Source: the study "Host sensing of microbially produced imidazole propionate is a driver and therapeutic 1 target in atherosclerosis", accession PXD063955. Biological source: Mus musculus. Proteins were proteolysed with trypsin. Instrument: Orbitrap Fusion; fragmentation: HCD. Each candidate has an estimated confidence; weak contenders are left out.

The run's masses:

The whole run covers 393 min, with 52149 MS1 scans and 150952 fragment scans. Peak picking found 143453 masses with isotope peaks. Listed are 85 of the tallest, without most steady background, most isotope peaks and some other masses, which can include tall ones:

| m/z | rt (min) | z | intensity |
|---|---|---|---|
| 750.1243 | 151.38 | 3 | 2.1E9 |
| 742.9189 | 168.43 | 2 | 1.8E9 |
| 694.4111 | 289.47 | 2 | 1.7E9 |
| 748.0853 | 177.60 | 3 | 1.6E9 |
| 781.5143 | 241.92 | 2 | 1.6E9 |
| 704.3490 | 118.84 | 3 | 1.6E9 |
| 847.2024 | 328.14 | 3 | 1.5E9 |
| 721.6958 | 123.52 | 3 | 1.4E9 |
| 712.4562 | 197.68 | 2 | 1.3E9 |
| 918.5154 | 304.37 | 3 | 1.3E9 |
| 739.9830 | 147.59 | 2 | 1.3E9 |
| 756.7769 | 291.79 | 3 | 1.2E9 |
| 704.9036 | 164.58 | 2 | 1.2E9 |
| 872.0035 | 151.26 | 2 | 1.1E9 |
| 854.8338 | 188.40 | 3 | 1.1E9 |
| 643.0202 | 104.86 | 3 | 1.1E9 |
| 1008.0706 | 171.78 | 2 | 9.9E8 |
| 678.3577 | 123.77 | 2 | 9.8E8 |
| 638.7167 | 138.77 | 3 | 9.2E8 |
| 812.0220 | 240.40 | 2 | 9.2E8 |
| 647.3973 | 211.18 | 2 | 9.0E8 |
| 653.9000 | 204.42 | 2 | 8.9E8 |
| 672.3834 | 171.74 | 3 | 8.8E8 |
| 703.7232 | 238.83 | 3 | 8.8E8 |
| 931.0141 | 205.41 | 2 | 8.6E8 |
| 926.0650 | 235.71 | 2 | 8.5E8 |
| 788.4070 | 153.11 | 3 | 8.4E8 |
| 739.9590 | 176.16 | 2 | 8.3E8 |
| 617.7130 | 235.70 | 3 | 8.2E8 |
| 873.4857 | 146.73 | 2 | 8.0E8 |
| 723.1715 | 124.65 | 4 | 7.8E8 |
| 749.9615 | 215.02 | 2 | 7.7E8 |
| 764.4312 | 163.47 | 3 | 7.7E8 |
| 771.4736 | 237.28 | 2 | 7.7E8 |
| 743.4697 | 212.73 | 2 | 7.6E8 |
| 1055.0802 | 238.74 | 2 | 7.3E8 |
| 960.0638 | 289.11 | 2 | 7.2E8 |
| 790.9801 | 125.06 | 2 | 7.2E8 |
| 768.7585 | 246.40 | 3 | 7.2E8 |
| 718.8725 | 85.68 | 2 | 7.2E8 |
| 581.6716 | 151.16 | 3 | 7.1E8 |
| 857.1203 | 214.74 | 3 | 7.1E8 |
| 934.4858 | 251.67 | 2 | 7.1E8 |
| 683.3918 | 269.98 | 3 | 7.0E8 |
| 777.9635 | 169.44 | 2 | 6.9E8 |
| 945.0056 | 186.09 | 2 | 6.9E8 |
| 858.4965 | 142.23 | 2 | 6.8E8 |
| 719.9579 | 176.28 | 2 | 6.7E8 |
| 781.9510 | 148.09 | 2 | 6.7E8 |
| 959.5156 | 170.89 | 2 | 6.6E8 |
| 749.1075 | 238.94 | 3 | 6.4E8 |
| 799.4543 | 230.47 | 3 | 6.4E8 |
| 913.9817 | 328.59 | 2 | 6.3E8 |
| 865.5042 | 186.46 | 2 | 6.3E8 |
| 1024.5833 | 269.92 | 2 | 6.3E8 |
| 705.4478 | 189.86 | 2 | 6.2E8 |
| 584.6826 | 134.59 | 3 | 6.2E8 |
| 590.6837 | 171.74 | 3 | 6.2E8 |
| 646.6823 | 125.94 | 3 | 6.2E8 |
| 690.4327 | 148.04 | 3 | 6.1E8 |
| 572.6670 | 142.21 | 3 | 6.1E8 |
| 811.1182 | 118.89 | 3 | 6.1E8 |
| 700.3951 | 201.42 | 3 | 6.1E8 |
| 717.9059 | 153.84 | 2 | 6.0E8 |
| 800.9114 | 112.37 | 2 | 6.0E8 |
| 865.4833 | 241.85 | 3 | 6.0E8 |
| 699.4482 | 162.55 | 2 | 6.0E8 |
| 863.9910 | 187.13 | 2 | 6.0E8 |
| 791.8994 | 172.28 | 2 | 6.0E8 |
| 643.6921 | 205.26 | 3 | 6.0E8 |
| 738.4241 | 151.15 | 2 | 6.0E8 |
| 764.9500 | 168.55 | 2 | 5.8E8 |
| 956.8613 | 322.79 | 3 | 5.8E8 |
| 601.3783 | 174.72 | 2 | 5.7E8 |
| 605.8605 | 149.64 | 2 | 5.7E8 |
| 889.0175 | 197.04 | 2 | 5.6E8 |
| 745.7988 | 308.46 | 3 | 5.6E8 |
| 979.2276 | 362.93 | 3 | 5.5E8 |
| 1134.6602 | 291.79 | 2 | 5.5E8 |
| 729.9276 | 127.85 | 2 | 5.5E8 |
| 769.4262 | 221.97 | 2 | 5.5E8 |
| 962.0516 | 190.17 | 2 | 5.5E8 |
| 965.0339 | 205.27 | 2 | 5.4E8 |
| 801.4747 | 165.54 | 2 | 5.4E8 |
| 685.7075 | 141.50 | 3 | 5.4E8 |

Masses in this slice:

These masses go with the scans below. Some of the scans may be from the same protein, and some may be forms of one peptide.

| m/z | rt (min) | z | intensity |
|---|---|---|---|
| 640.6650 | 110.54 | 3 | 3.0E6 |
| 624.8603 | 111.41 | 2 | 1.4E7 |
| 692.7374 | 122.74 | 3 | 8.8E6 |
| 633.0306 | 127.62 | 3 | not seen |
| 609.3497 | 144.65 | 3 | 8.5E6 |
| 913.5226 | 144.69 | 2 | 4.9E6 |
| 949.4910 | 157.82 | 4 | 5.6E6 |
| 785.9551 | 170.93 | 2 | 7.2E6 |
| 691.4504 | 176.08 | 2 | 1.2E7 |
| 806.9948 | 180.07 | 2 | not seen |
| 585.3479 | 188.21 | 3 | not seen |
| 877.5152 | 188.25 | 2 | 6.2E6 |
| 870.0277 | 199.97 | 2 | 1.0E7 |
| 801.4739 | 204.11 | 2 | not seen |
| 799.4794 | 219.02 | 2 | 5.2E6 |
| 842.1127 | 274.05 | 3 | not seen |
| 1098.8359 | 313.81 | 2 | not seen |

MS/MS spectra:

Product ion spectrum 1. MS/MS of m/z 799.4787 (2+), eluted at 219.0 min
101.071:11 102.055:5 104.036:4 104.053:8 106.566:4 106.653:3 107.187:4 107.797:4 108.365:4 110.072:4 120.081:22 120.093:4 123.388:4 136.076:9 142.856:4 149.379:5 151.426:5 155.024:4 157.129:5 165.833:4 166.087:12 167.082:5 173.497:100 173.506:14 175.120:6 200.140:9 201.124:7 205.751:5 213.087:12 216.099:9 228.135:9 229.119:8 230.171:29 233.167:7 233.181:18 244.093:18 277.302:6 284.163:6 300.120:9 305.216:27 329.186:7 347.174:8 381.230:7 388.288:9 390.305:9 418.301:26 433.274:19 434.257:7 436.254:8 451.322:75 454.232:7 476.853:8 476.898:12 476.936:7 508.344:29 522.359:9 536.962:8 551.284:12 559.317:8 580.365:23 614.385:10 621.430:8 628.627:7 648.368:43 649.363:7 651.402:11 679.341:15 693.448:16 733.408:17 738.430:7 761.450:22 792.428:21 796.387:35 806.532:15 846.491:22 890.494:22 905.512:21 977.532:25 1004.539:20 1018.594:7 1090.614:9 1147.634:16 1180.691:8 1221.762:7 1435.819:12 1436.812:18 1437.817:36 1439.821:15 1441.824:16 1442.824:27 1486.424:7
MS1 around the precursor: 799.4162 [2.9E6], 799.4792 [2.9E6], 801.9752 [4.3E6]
Assignments:
| m/z | ion |
|---|---|
| 451.322 | y1 +K[TMTpro] |
| 580.365 | y2 +E |
| 693.448 | y3 +L |
| 806.532 | y4 +L |
| 436.254 | b1 +[TMTpro]-M |
| 551.284 | b2 +D |
| 679.341 | b3 +Q |
| 792.428 | b4 +L |
| 905.512 | b5 +L |
| 1018.594 | b6 +L |
| 1147.634 | b7 +E |
| 101.071 | imm Q |
| 102.055 | imm E |
| 104.053 | imm M |
| 305.216 | cleaved tag |
Candidate: [TMTpro]-MDQLLLEK[TMTpro] (confidence 99%)
Protein: Golgb1 protein (Golgb1, B2RWW2)

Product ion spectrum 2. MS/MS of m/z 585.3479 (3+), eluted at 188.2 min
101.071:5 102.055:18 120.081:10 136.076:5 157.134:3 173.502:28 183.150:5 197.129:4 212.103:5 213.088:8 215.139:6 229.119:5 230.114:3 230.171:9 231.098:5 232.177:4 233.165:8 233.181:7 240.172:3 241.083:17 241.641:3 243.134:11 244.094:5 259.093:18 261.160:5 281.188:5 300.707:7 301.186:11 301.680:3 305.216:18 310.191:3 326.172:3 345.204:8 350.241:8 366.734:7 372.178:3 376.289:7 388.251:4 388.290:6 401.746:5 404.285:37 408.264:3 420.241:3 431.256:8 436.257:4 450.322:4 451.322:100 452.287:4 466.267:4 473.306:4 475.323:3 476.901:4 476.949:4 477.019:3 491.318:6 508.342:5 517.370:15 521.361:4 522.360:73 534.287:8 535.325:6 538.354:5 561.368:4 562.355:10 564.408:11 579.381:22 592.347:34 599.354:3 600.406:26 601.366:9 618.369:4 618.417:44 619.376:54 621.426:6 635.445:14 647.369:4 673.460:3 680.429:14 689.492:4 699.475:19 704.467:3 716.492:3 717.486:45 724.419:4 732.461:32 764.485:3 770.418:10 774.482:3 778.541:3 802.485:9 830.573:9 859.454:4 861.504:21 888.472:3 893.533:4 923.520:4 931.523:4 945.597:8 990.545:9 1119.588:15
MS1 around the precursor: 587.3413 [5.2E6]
Assignments:
| m/z | ion |
|---|---|
| 451.322 | y1 +K[TMTpro] |
| 522.360 | y2 +A |
| 635.445 | y3 +L |
| 764.485 | y4 +E |
| 893.533 | y5 +E |
| 404.285 | b1 +[TMTpro]-V |
| 491.318 | b2 +S |
| 619.376 | b3 +Q |
| 732.461 | b4 +L |
| 861.504 | b5 +E |
| 990.545 | b6 +E |
| 1119.588 | b7 +E |
| 618.417 | y3-NH3 |
| 473.306 | b2-H2O |
| 601.366 | b3-H2O |
| 376.289 | a1 |
| 704.467 | a4 |
| 372.178 | internal-LEE |
| 101.071 | imm Q |
| 102.055 | imm E |
| 305.216 | cleaved tag |
Candidate: [TMTpro]-VSQLEEELAK[TMTpro] (confidence 99%)
Protein: Golgb1 protein (Golgb1, B2RWW2)

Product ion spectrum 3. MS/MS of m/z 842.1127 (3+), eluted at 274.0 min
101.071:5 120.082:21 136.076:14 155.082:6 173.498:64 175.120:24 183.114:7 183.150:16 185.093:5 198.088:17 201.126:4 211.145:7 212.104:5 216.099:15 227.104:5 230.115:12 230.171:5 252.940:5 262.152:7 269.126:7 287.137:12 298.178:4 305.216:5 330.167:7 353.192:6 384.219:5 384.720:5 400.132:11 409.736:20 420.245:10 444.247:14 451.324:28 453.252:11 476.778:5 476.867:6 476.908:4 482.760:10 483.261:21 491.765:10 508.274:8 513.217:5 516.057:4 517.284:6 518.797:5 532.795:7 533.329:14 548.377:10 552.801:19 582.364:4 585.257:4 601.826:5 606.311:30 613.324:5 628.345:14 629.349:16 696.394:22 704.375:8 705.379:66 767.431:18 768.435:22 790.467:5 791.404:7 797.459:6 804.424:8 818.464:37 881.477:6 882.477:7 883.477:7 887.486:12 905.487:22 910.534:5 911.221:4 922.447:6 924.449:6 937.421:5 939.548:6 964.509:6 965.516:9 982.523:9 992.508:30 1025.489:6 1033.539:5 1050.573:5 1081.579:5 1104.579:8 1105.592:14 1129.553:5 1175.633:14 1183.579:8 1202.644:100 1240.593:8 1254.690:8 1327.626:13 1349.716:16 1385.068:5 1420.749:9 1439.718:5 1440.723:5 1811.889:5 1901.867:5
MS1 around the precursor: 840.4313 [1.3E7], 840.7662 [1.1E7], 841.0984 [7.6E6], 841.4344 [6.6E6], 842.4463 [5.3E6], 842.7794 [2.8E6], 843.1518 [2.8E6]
Assignments:
| m/z | ion |
|---|---|
| 175.120 | y1 +R |
| 262.152 | y2 +S |
| 804.424 | y7 |
| 992.508 | y9 +ST |
| 1105.592 | y10 +L |
| 1202.644 | y11 +P |
| 601.826 | y11^2+ |
| 1349.716 | y12 +F |
| 1420.749 | y13 +A |
| 606.311 | b3 +[TMTpro]-EGD |
| 705.379 | b4 +V |
| 818.464 | b5 +L |
| 905.487 | b6 +S |
| 1104.579 | b8 +QA |
| 1175.633 | b9 +A |
| 887.486 | b6-H2O |
| 790.467 | a5 |
| 269.126 | internal-SQA-H2O |
| 287.137 | internal-SQA |
| 298.178 | internal-PLS |
| 101.071 | imm Q |
| 120.082 | imm F |
| 305.216 | cleaved tag |
Candidate: [TMTpro]-EGDVLSQAAFPLSTSENVLSR (confidence 99%)
Protein: Golgb1 protein (Golgb1, B2RWW2)

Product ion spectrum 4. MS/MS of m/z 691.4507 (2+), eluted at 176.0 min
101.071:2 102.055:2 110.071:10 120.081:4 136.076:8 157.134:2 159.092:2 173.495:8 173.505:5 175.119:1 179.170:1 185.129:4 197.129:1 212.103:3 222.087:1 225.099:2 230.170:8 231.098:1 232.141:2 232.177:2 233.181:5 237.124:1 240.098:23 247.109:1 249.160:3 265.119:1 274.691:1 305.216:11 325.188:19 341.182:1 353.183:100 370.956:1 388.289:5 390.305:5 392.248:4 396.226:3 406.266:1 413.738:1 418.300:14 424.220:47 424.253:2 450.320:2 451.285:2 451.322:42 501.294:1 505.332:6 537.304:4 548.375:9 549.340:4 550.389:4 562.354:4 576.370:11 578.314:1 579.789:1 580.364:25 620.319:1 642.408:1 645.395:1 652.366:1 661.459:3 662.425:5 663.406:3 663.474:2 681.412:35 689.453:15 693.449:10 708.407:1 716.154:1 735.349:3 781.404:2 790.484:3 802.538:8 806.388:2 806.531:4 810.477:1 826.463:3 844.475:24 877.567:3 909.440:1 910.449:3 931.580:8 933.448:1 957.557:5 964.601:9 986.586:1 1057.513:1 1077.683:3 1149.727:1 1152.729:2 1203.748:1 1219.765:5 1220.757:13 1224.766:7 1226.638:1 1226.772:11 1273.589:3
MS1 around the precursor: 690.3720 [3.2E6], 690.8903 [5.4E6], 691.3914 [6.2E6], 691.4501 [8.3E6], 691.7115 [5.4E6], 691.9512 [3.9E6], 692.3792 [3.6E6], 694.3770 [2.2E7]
Assignments:
| m/z | ion |
|---|---|
| 451.322 | y1 +K[TMTpro] |
| 580.364 | y2 +E |
| 693.449 | y3 +L |
| 806.531 | y4 +I |
| 877.567 | y5 +A |
| 964.601 | y6 +S |
| 418.300 | b1 +[TMTpro]-L |
| 505.332 | b2 +S |
| 576.370 | b3 +A |
| 689.453 | b4 +I |
| 802.538 | b5 +L |
| 931.580 | b6 +E |
| 562.354 | y2-H2O |
| 390.305 | a1 |
| 548.375 | a3 |
| 661.459 | a4 |
| 102.055 | imm E |
| 305.216 | cleaved tag |
Candidate: [TMTpro]-LSAILEK[TMTpro] (confidence 75%); alternatively [TMTpro]-ISAIIEK[TMTpro] (confidence 20%)
Protein: Golgb1 protein (Golgb1, B2RWW2)

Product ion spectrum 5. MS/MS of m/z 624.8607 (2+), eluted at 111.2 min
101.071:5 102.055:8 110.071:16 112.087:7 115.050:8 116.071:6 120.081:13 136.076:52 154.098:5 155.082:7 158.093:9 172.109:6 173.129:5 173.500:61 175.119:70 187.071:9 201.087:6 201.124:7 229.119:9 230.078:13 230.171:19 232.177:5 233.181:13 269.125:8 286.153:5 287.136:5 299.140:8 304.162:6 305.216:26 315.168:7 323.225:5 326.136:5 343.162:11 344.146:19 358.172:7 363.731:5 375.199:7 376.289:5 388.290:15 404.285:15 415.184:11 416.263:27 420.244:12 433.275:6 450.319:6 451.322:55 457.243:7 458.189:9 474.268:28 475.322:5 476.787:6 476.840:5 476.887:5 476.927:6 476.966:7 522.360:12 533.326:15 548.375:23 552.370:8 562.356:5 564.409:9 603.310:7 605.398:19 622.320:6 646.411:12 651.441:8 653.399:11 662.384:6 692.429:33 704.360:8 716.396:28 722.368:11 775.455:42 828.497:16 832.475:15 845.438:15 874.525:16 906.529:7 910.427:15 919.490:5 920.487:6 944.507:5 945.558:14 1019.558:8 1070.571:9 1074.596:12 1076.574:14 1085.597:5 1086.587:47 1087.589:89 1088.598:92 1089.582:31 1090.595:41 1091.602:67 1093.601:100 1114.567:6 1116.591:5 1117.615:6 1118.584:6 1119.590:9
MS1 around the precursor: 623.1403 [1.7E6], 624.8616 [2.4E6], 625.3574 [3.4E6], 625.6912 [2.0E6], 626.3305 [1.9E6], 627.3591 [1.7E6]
Assignments:
| m/z | ion |
|---|---|
| 175.119 | y1 +R |
| 304.162 | y2 +E |
| 375.199 | y3 +A |
| 474.268 | y4 +V |
| 603.310 | y5 +E |
| 716.396 | y6 +L |
| 845.438 | y7 +E |
| 404.285 | b1 +[TMTpro]-V |
| 533.326 | b2 +E |
| 646.411 | b3 +L |
| 775.455 | b4 +E |
| 874.525 | b5 +V |
| 945.558 | b6 +A |
| 1074.596 | b7 +E |
| 158.093 | y1-NH3 |
| 286.153 | y2-H2O |
| 287.136 | y2-NH3 |
| 358.172 | y3-NH3 |
| 457.243 | y4-NH3 |
| 376.289 | a1 |
| 102.055 | imm E |
| 112.087 | imm R-NH3 |
| 305.216 | cleaved tag |
Candidate: [TMTpro]-VELEVAER (confidence 99%)
Protein: Golgb1 protein (Golgb1, B2RWW2)

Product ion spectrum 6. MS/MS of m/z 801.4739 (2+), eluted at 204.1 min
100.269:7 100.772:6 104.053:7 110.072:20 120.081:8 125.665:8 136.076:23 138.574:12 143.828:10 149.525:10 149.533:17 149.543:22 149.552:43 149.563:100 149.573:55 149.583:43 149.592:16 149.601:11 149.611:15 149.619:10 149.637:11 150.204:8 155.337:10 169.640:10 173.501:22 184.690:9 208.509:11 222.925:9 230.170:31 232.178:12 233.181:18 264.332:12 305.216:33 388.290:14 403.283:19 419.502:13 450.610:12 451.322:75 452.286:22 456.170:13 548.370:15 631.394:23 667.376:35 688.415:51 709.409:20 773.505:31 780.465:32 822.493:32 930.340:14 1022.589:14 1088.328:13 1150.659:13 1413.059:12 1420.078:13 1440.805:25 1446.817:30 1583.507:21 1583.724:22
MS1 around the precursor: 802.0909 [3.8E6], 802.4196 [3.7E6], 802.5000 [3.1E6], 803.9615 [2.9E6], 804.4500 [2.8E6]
Assignments:
| m/z | ion |
|---|---|
| 451.322 | y1 +K[TMTpro] |
| 709.409 | y3 +EE |
| 822.493 | y4 +L |
| 452.286 | b1 +[TMTpro]-F |
| 667.376 | b3 +SQ |
| 780.465 | b4 +L |
| 1022.589 | b6 +LE |
| 120.081 | imm F |
| 305.216 | cleaved tag |
Candidate: [TMTpro]-FSQLLEEK[TMTpro] (confidence 98%)
Protein: Golgb1 protein (Golgb1, B2RWW2)

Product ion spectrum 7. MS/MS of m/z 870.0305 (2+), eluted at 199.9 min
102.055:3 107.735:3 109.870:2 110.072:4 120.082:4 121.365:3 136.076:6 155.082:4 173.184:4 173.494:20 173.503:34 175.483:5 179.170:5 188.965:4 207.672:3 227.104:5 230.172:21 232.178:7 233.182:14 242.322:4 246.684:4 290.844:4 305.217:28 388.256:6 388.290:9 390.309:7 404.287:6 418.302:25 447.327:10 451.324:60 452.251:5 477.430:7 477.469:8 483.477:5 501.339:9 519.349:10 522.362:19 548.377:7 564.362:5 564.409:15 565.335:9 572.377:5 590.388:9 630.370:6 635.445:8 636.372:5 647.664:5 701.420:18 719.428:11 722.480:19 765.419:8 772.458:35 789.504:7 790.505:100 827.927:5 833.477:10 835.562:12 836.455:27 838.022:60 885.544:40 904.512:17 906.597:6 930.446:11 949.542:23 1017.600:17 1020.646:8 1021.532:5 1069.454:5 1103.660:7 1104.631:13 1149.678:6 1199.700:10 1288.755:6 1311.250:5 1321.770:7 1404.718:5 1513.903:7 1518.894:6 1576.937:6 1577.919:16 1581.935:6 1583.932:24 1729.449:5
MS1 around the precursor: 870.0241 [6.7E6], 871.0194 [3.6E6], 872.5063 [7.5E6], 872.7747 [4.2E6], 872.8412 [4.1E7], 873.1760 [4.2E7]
Assignments:
| m/z | ion |
|---|---|
| 451.324 | y1 +K[TMTpro] |
| 522.362 | y2 +A |
| 635.445 | y3 +L |
| 722.480 | y4 +S |
| 835.562 | y5 +L |
| 906.597 | y6 +A |
| 1020.646 | y7 +N |
| 1149.678 | y8 +E |
| 1321.770 | y10 +TA |
| 418.302 | b1 +[TMTpro]-L |
| 519.349 | b2 +T |
| 590.388 | b3 +A |
| 719.428 | b4 +E |
| 833.477 | b5 +N |
| 904.512 | b6 +A |
| 1017.600 | b7 +L |
| 1104.631 | b8 +S |
| 1288.755 | b10 +LA |
| 501.339 | b2-H2O |
| 572.377 | b3-H2O |
| 701.420 | b4-H2O |
| 1199.700 | b9-H2O |
| 390.309 | a1 |
| 102.055 | imm E |
| 305.217 | cleaved tag |
Candidate: [TMTpro]-LTAENALSLAK[TMTpro] (confidence 99%)
Protein: Golgb1 protein (Golgb1, B2RWW2)
Likely also present: [TMTpro]-M[Oxidation]IAEAIPELK[TMTpro], charge 2, m/z 870.02; its peaks: y2 564.409, b2 565.335, b3 636.372, b4 765.419, y4 790.505, b5 836.455, b6 949.542

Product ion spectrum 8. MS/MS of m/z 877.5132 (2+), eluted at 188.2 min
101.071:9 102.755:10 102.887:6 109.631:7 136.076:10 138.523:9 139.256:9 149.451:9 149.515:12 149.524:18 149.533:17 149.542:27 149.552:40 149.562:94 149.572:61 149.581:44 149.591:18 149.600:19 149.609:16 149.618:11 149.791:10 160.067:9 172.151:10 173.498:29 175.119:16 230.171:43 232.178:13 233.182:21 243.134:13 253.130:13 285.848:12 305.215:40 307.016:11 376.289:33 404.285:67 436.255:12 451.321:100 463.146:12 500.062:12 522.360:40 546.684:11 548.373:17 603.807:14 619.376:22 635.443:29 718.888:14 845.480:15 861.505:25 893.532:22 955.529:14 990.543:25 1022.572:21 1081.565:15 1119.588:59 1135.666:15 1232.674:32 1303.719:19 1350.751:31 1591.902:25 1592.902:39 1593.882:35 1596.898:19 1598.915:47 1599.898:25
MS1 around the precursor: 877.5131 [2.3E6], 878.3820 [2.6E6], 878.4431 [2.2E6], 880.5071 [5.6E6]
Same neutral mass as scan 2, at another charge and at about the same time. The peaks in common include scan 2's b3, b5, b6, b7, y1, y2, y3 and y5.
Assignments:
| m/z | ion |
|---|---|
| 451.321 | y1 +K[TMTpro] |
| 522.360 | y2 +A |
| 635.443 | y3 +L |
| 893.532 | y5 +EE |
| 1022.572 | y6 +E |
| 1135.666 | y7 +L |
| 1350.751 | y9 +SQ |
| 404.285 | b1 +[TMTpro]-V |
| 619.376 | b3 +SQ |
| 861.505 | b5 +LE |
| 990.543 | b6 +E |
| 1119.588 | b7 +E |
| 1232.674 | b8 +L |
| 1303.719 | b9 +A |
| 376.289 | a1 |
| 101.071 | imm Q |
| 305.215 | cleaved tag |
Candidate: [TMTpro]-VSQLEEELAK[TMTpro] (confidence 99%)
Protein: Golgb1 protein (Golgb1, B2RWW2)

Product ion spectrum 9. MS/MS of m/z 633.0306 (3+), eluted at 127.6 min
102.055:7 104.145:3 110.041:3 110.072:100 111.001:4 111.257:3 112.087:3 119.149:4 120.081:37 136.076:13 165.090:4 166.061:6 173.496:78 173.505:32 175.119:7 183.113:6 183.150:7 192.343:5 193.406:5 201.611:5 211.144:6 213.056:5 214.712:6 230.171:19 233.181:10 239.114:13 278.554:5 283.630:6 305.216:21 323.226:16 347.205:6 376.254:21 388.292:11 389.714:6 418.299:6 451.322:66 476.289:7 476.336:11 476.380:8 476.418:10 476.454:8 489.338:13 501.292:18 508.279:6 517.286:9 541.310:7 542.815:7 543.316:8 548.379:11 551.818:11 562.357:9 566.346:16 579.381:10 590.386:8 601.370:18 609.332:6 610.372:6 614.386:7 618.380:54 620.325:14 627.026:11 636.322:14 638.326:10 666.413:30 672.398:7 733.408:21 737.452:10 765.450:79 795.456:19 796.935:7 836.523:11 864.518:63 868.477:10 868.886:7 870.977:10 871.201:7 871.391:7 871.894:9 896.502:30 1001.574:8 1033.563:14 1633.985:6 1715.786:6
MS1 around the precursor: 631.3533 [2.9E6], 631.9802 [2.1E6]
Assignments:
| m/z | ion |
|---|---|
| 451.322 | y1 +K[TMTpro] |
| 579.381 | y2 +Q |
| 666.413 | y3 +S |
| 795.456 | y4 +E |
| 896.502 | y5 +T |
| 1033.563 | y6 +H |
| 517.286 | y6^2+ |
| 376.254 | b1 +[TMTpro]-A |
| 489.338 | b2 +L |
| 618.380 | b3 +E |
| 765.450 | b4 +F |
| 864.518 | b5 +V |
| 1001.574 | b6 +H |
| 501.292 | b6^2+ |
| 551.818 | b7^2+ +T |
| 562.357 | y2-NH3 |
| 389.714 | y4-NH3^2+ |
| 508.279 | y6-H2O^2+ |
| 542.815 | b7-H2O^2+ |
| 590.386 | a3 |
| 737.452 | a4 |
| 836.523 | a5 |
| 627.026 | precursor-H2O^3+ |
| 239.114 | internal-HT |
| 102.055 | imm E |
| 110.072 | imm H |
| 120.081 | imm F |
| 305.216 | cleaved tag |
| 543.316 | b7-H2O^2+ 13C |
Candidate: [TMTpro]-ALEFVHTESQK[TMTpro] (confidence 99%)
Protein: Golgb1 protein (Golgb1, B2RWW2)

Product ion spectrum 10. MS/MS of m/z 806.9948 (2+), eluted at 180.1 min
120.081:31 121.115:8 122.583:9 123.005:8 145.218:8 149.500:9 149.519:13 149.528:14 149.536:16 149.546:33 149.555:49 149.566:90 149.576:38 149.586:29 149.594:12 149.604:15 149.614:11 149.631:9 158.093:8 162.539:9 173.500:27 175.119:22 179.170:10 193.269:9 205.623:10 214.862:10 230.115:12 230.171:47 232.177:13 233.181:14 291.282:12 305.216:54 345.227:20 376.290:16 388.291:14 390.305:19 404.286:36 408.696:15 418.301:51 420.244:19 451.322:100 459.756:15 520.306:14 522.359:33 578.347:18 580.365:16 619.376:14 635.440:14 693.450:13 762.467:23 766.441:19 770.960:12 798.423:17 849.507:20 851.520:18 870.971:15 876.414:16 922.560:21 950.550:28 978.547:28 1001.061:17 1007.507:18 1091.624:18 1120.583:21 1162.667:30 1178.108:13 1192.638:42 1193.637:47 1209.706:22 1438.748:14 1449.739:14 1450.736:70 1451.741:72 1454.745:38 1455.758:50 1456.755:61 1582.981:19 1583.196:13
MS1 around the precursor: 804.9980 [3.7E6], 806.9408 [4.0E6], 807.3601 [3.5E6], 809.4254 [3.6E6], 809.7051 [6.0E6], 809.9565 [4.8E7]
Assignments:
| m/z | ion |
|---|---|
| 451.322 | y1 +K[TMTpro] |
| 522.359 | y2 +A |
| 635.440 | y3 +L |
| 851.520 | y5 +SE |
| 922.560 | y6 +A |
| 1209.706 | y9 +SSI |
| 404.286 | b1 +[TMTpro]-V |
| 578.347 | b3 +SS |
| 762.467 | b5 +IA |
| 849.507 | b6 +S |
| 978.547 | b7 +E |
| 1091.624 | b8 +L |
| 1162.667 | b9 +A |
| 376.290 | a1 |
| 950.550 | a7 |
| 305.216 | cleaved tag |
Candidate: [TMTpro]-VSSIASELAK[TMTpro] (confidence 99%)
Protein: Golgb1 protein (Golgb1, B2RWW2)

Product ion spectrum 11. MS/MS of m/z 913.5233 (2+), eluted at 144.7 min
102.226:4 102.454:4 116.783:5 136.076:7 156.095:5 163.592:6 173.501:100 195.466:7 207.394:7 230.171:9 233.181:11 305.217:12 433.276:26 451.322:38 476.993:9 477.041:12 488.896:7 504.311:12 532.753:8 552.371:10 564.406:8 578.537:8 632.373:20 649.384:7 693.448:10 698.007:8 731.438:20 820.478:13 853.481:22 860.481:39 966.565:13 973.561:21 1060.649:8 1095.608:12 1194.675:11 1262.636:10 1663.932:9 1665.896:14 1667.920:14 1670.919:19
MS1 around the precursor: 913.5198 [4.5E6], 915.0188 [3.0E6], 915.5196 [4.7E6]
Assignments:
| m/z | ion |
|---|---|
| 451.322 | y1 +K[TMTpro] |
| 564.406 | y2 +L |
| 693.448 | y3 +E |
| 853.481 | y4 +C[Carbamidomethyl] |
| 966.565 | y5 +I |
| 1095.608 | y6 +E |
| 1194.675 | y7 +V |
| 433.276 | b1 +[TMTpro]-Q |
| 504.311 | b2 +A |
| 632.373 | b3 +Q |
| 731.438 | b4 +V |
| 860.481 | b5 +E |
| 973.561 | b6 +I |
| 1262.636 | b8 +C[Carbamidomethyl]E |
| 305.217 | cleaved tag |
Candidate: [TMTpro]-QAQVEIC[Carbamidomethyl]ELK[TMTpro] (confidence 99%)
Protein: Golgb1 protein (Golgb1, B2RWW2)

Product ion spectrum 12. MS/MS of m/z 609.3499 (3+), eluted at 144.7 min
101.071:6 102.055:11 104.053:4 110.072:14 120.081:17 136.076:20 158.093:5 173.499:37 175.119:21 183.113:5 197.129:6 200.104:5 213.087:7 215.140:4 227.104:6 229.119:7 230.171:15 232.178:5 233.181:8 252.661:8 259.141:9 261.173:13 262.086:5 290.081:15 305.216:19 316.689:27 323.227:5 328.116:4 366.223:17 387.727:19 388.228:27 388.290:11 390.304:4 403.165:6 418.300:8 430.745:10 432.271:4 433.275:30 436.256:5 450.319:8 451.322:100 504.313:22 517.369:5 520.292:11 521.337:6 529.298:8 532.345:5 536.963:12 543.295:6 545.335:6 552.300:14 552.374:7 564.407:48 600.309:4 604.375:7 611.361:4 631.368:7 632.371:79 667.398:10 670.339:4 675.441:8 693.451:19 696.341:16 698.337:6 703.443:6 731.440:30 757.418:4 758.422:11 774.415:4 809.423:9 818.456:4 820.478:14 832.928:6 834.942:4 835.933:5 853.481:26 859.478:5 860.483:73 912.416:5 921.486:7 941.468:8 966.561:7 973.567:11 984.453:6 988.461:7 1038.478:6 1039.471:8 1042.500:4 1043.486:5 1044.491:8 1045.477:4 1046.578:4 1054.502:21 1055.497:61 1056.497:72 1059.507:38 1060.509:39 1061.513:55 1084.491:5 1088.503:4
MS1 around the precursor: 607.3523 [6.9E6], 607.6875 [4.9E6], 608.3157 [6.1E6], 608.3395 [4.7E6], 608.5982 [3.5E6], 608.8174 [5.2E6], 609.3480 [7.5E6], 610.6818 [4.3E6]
The same neutral mass as scan 11, in a different charge state and at about the same time. The peaks in common include scan 11's b4, b5, b6, y1, y2, y3, y4 and y5.
Assignments:
| m/z | ion |
|---|---|
| 451.322 | y1 +K[TMTpro] |
| 564.407 | y2 +L |
| 693.451 | y3 +E |
| 853.481 | y4 +C[Carbamidomethyl] |
| 966.561 | y5 +I |
| 433.275 | b1 +[TMTpro]-Q |
| 504.313 | b2 +A |
| 632.371 | b3 +Q |
| 731.440 | b4 +V |
| 860.483 | b5 +E |
| 973.567 | b6 +I |
| 675.441 | y3-H2O |
| 604.375 | a3 |
| 703.443 | a4 |
| 403.165 | internal-EIC[Carbamidomethyl] |
| 101.071 | imm Q |
| 102.055 | imm E |
| 305.216 | cleaved tag |
Candidate: [TMTpro]-QAQVEIC[Carbamidomethyl]ELK[TMTpro] (confidence 99%)
Protein: Golgb1 protein (Golgb1, B2RWW2)

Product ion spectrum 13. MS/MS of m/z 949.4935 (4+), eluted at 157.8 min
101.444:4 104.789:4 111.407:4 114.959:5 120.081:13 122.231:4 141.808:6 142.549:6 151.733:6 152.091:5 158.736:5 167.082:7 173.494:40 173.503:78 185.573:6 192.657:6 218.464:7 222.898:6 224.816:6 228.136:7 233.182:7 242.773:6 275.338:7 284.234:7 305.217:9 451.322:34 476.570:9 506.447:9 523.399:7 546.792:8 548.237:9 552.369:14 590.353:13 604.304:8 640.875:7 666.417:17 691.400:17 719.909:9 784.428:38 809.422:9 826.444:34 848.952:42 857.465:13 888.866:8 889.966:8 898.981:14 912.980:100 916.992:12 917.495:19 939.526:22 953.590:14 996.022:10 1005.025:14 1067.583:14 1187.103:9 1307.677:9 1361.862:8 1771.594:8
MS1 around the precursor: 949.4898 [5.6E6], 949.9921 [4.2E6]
Assignments:
| m/z | ion |
|---|---|
| 451.322 | y1 +K[TMTpro] |
| 552.369 | y2 +T |
| 666.417 | y3 +N |
| 826.444 | y4 +C[Carbamidomethyl] |
| 939.526 | y5 +L |
| 1067.583 | y6 +Q |
| 953.590 | b3 +[TMTpro]-K[TMTpro]SE |
| 590.353 | b5^2+ +PE |
| 640.875 | b6^2+ +T |
| 691.400 | b7^2+ +T |
| 719.909 | b8^2+ +G |
| 784.428 | b9^2+ +E |
| 848.952 | b10^2+ +E |
| 912.980 | b11^2+ +Q |
| 1005.025 | b13^2+ +PS |
| 809.422 | y4-NH3 |
| 996.022 | b13-H2O^2+ |
| 228.136 | internal-VQ |
| 548.237 | internal-PSFSE |
| 120.081 | imm F |
| 305.217 | cleaved tag |
Candidate: [TMTpro]-K[TMTpro]SEPETTGEEQPSFSEVQQQLC[Carbamidomethyl]NTK[TMTpro] selected as M+1 (confidence 95%)
Protein: Golgb1 protein (Golgb1, B2RWW2)

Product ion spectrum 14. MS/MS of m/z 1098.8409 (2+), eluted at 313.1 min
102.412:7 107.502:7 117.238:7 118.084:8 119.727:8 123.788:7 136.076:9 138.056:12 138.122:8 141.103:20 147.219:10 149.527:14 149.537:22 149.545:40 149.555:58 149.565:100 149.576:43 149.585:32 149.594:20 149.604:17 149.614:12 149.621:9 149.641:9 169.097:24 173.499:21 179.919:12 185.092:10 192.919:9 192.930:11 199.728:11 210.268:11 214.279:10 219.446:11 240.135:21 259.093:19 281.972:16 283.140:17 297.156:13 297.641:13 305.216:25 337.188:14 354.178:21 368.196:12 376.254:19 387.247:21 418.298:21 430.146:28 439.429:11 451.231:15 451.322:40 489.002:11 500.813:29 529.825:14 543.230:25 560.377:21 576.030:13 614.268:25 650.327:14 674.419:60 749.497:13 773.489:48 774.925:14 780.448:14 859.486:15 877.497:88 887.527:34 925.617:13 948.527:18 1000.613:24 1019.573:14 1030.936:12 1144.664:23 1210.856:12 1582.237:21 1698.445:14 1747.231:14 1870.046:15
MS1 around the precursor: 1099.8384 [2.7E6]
Assignments: none
Candidate: no peptide assigned

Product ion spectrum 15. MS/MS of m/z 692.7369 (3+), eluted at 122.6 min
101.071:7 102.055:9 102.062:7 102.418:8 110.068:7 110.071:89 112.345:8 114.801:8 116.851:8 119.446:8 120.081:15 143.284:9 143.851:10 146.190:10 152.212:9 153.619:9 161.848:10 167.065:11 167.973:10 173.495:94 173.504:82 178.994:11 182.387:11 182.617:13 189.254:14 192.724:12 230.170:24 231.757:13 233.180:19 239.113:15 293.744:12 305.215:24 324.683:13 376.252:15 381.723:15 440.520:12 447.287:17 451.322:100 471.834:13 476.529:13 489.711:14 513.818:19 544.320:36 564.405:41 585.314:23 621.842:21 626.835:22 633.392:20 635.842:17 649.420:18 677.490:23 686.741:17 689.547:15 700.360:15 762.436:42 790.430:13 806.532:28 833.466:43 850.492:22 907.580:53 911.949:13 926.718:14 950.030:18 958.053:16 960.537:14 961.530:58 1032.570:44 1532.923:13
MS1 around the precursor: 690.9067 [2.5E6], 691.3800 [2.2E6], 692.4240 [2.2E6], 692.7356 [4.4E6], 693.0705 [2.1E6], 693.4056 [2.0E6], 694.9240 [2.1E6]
Assignments:
| m/z | ion |
|---|---|
| 451.322 | y1 +K[TMTpro] |
| 564.405 | y2 +L |
| 677.490 | y3 +L |
| 806.532 | y4 +E |
| 907.580 | y5 +T |
| 376.252 | b1 +[TMTpro]-A |
| 447.287 | b2 +A |
| 633.392 | b4 +SV |
| 762.436 | b5 +E |
| 833.466 | b6 +A |
| 961.530 | b7 +Q |
| 1032.570 | b8 +A |
| 585.314 | b9^2+ +H |
| 635.842 | b10^2+ +T |
| 700.360 | b11^2+ +E |
| 513.818 | y6-H2O^2+ |
| 626.835 | b10-H2O^2+ |
| 686.741 | precursor-H2O^3+ |
| 239.113 | internal-HT |
| 101.071 | imm Q |
| 102.055 | imm E |
| 110.071 | imm H |
| 305.215 | cleaved tag |
Candidate: [TMTpro]-AASVEAQAHTELLK[TMTpro] (confidence 99%)
Protein: Golgb1 protein (Golgb1, B2RWW2)

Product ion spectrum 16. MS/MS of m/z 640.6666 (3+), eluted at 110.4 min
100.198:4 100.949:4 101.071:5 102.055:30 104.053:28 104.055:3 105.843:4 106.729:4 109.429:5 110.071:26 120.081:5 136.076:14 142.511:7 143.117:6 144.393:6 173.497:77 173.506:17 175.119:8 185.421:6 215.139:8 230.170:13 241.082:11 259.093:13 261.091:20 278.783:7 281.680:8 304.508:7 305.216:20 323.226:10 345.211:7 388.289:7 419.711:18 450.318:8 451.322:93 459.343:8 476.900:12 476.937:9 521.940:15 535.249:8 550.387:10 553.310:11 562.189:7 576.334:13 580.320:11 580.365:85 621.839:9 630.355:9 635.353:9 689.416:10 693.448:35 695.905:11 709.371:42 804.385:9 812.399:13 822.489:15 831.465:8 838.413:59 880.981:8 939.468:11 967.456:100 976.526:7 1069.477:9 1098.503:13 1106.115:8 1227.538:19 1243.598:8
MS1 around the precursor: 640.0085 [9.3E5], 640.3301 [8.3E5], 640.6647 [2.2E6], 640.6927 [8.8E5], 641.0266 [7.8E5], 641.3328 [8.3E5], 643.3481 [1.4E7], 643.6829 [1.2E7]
Assignments:
| m/z | ion |
|---|---|
| 451.322 | y1 +K[TMTpro] |
| 580.365 | y2 +E |
| 693.448 | y3 +I |
| 822.489 | y4 +E |
| 580.320 | b3 +[TMTpro]-SST |
| 709.371 | b4 +E |
| 838.413 | b5 +E |
| 967.456 | b6 +E |
| 1098.503 | b7 +M |
| 1227.538 | b8 +E |
| 281.680 | y2-H2O^2+ |
| 241.082 | internal-EE-H2O |
| 259.093 | internal-EE |
| 261.091 | internal-EM |
| 102.055 | imm E |
| 104.053 | imm M |
| 305.216 | cleaved tag |
Candidate: [TMTpro]-SSTEEEMEIEK[TMTpro] (confidence 99%)
Protein: Golgb1 protein (Golgb1, B2RWW2)
Likely also present: [TMTpro]-DGVIEASINHEK[TMTpro], charge 3, m/z 640.69; its peaks: b3 576.334, b4 689.416, y4 831.465, b7 976.526

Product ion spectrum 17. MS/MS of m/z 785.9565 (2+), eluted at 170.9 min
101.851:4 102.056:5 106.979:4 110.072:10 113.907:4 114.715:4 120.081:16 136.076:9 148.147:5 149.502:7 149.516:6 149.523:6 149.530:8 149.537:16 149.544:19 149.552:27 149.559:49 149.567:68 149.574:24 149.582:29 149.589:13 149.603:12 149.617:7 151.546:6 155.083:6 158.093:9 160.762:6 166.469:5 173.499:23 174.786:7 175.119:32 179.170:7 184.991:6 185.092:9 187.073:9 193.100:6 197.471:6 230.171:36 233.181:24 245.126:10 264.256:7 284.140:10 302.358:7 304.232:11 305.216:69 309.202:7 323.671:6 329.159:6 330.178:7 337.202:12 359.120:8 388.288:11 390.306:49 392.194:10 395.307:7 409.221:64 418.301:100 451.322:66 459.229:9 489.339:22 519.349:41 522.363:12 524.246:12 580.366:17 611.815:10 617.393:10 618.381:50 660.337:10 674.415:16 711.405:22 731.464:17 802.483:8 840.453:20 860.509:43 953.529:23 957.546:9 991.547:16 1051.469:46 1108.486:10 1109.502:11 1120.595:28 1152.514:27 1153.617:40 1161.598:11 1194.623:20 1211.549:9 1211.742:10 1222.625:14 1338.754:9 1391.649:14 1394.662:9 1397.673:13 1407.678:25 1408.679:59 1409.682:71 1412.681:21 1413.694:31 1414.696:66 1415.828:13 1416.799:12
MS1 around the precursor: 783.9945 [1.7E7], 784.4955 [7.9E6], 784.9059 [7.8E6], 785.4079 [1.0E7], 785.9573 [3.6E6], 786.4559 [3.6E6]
Assignments:
| m/z | ion |
|---|---|
| 451.322 | y1 +K[TMTpro] |
| 580.366 | y2 +E |
| 711.405 | y3 +M |
| 840.453 | y4 +E |
| 953.529 | y5 +L |
| 1153.617 | y7 +AE |
| 418.301 | b1 +[TMTpro]-I |
| 489.339 | b2 +A |
| 618.381 | b3 +E |
| 731.464 | b4 +L |
| 860.509 | b5 +E |
| 991.547 | b6 +M |
| 1120.595 | b7 +E |
| 390.306 | a1 |
| 102.056 | imm E |
| 305.216 | cleaved tag |
Candidate: [TMTpro]-IAELEMEK[TMTpro] (confidence 99%)
Protein: Golgb1 protein (Golgb1, B2RWW2)

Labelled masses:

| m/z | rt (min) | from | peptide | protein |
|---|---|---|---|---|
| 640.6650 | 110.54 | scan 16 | [TMTpro]-SSTEEEMEIEK[TMTpro] | Golgb1 |
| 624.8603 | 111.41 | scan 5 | [TMTpro]-VELEVAER | Golgb1 |
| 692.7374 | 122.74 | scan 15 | [TMTpro]-AASVEAQAHTELLK[TMTpro] | Golgb1 |
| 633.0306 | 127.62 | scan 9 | [TMTpro]-ALEFVHTESQK[TMTpro] | Golgb1 |
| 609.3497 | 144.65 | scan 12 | [TMTpro]-QAQVEIC[Carbamidomethyl]ELK[TMTpro] | Golgb1 |
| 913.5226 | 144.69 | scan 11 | [TMTpro]-QAQVEIC[Carbamidomethyl]ELK[TMTpro] | Golgb1 |
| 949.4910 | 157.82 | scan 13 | [TMTpro]-K[TMTpro]SEPETTGEEQPSFSEVQQQLC[Carbamidomethyl]NTK[TMTpro] selected as M+1 | Golgb1 |
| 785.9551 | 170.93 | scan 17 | [TMTpro]-IAELEMEK[TMTpro] | Golgb1 |
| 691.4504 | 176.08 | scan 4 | [TMTpro]-LSAILEK[TMTpro] (I or L uncertain) | Golgb1 |
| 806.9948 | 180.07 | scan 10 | [TMTpro]-VSSIASELAK[TMTpro] | Golgb1 |
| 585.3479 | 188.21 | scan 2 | [TMTpro]-VSQLEEELAK[TMTpro] | Golgb1 |
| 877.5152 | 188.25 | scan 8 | [TMTpro]-VSQLEEELAK[TMTpro] | Golgb1 |
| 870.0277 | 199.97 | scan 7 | [TMTpro]-LTAENALSLAK[TMTpro] | Golgb1 |
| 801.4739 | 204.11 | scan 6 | [TMTpro]-FSQLLEEK[TMTpro] | Golgb1 |
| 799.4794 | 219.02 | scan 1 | [TMTpro]-MDQLLLEK[TMTpro] | Golgb1 |
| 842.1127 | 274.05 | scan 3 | [TMTpro]-EGDVLSQAAFPLSTSENVLSR | Golgb1 |
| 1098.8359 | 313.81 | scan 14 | not assigned | - |

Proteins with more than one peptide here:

- Scans 1, 2, 3, 4, 5, 6, 7, 8, 9, 10, 11, 12, 13, 15, 16 and 17: 14 peptides of Golgb1 protein (Golgb1, B2RWW2). These scans cover residues 140-150, 332-339, 879-886, 1003-1012, 1314-1323, 1347-1360, 1445-1454, 1837-1844, 2032-2042, 2476-2482, 2761-2781, 3034-3041, 3102-3126 and 3144-3154 of its 3238 residues.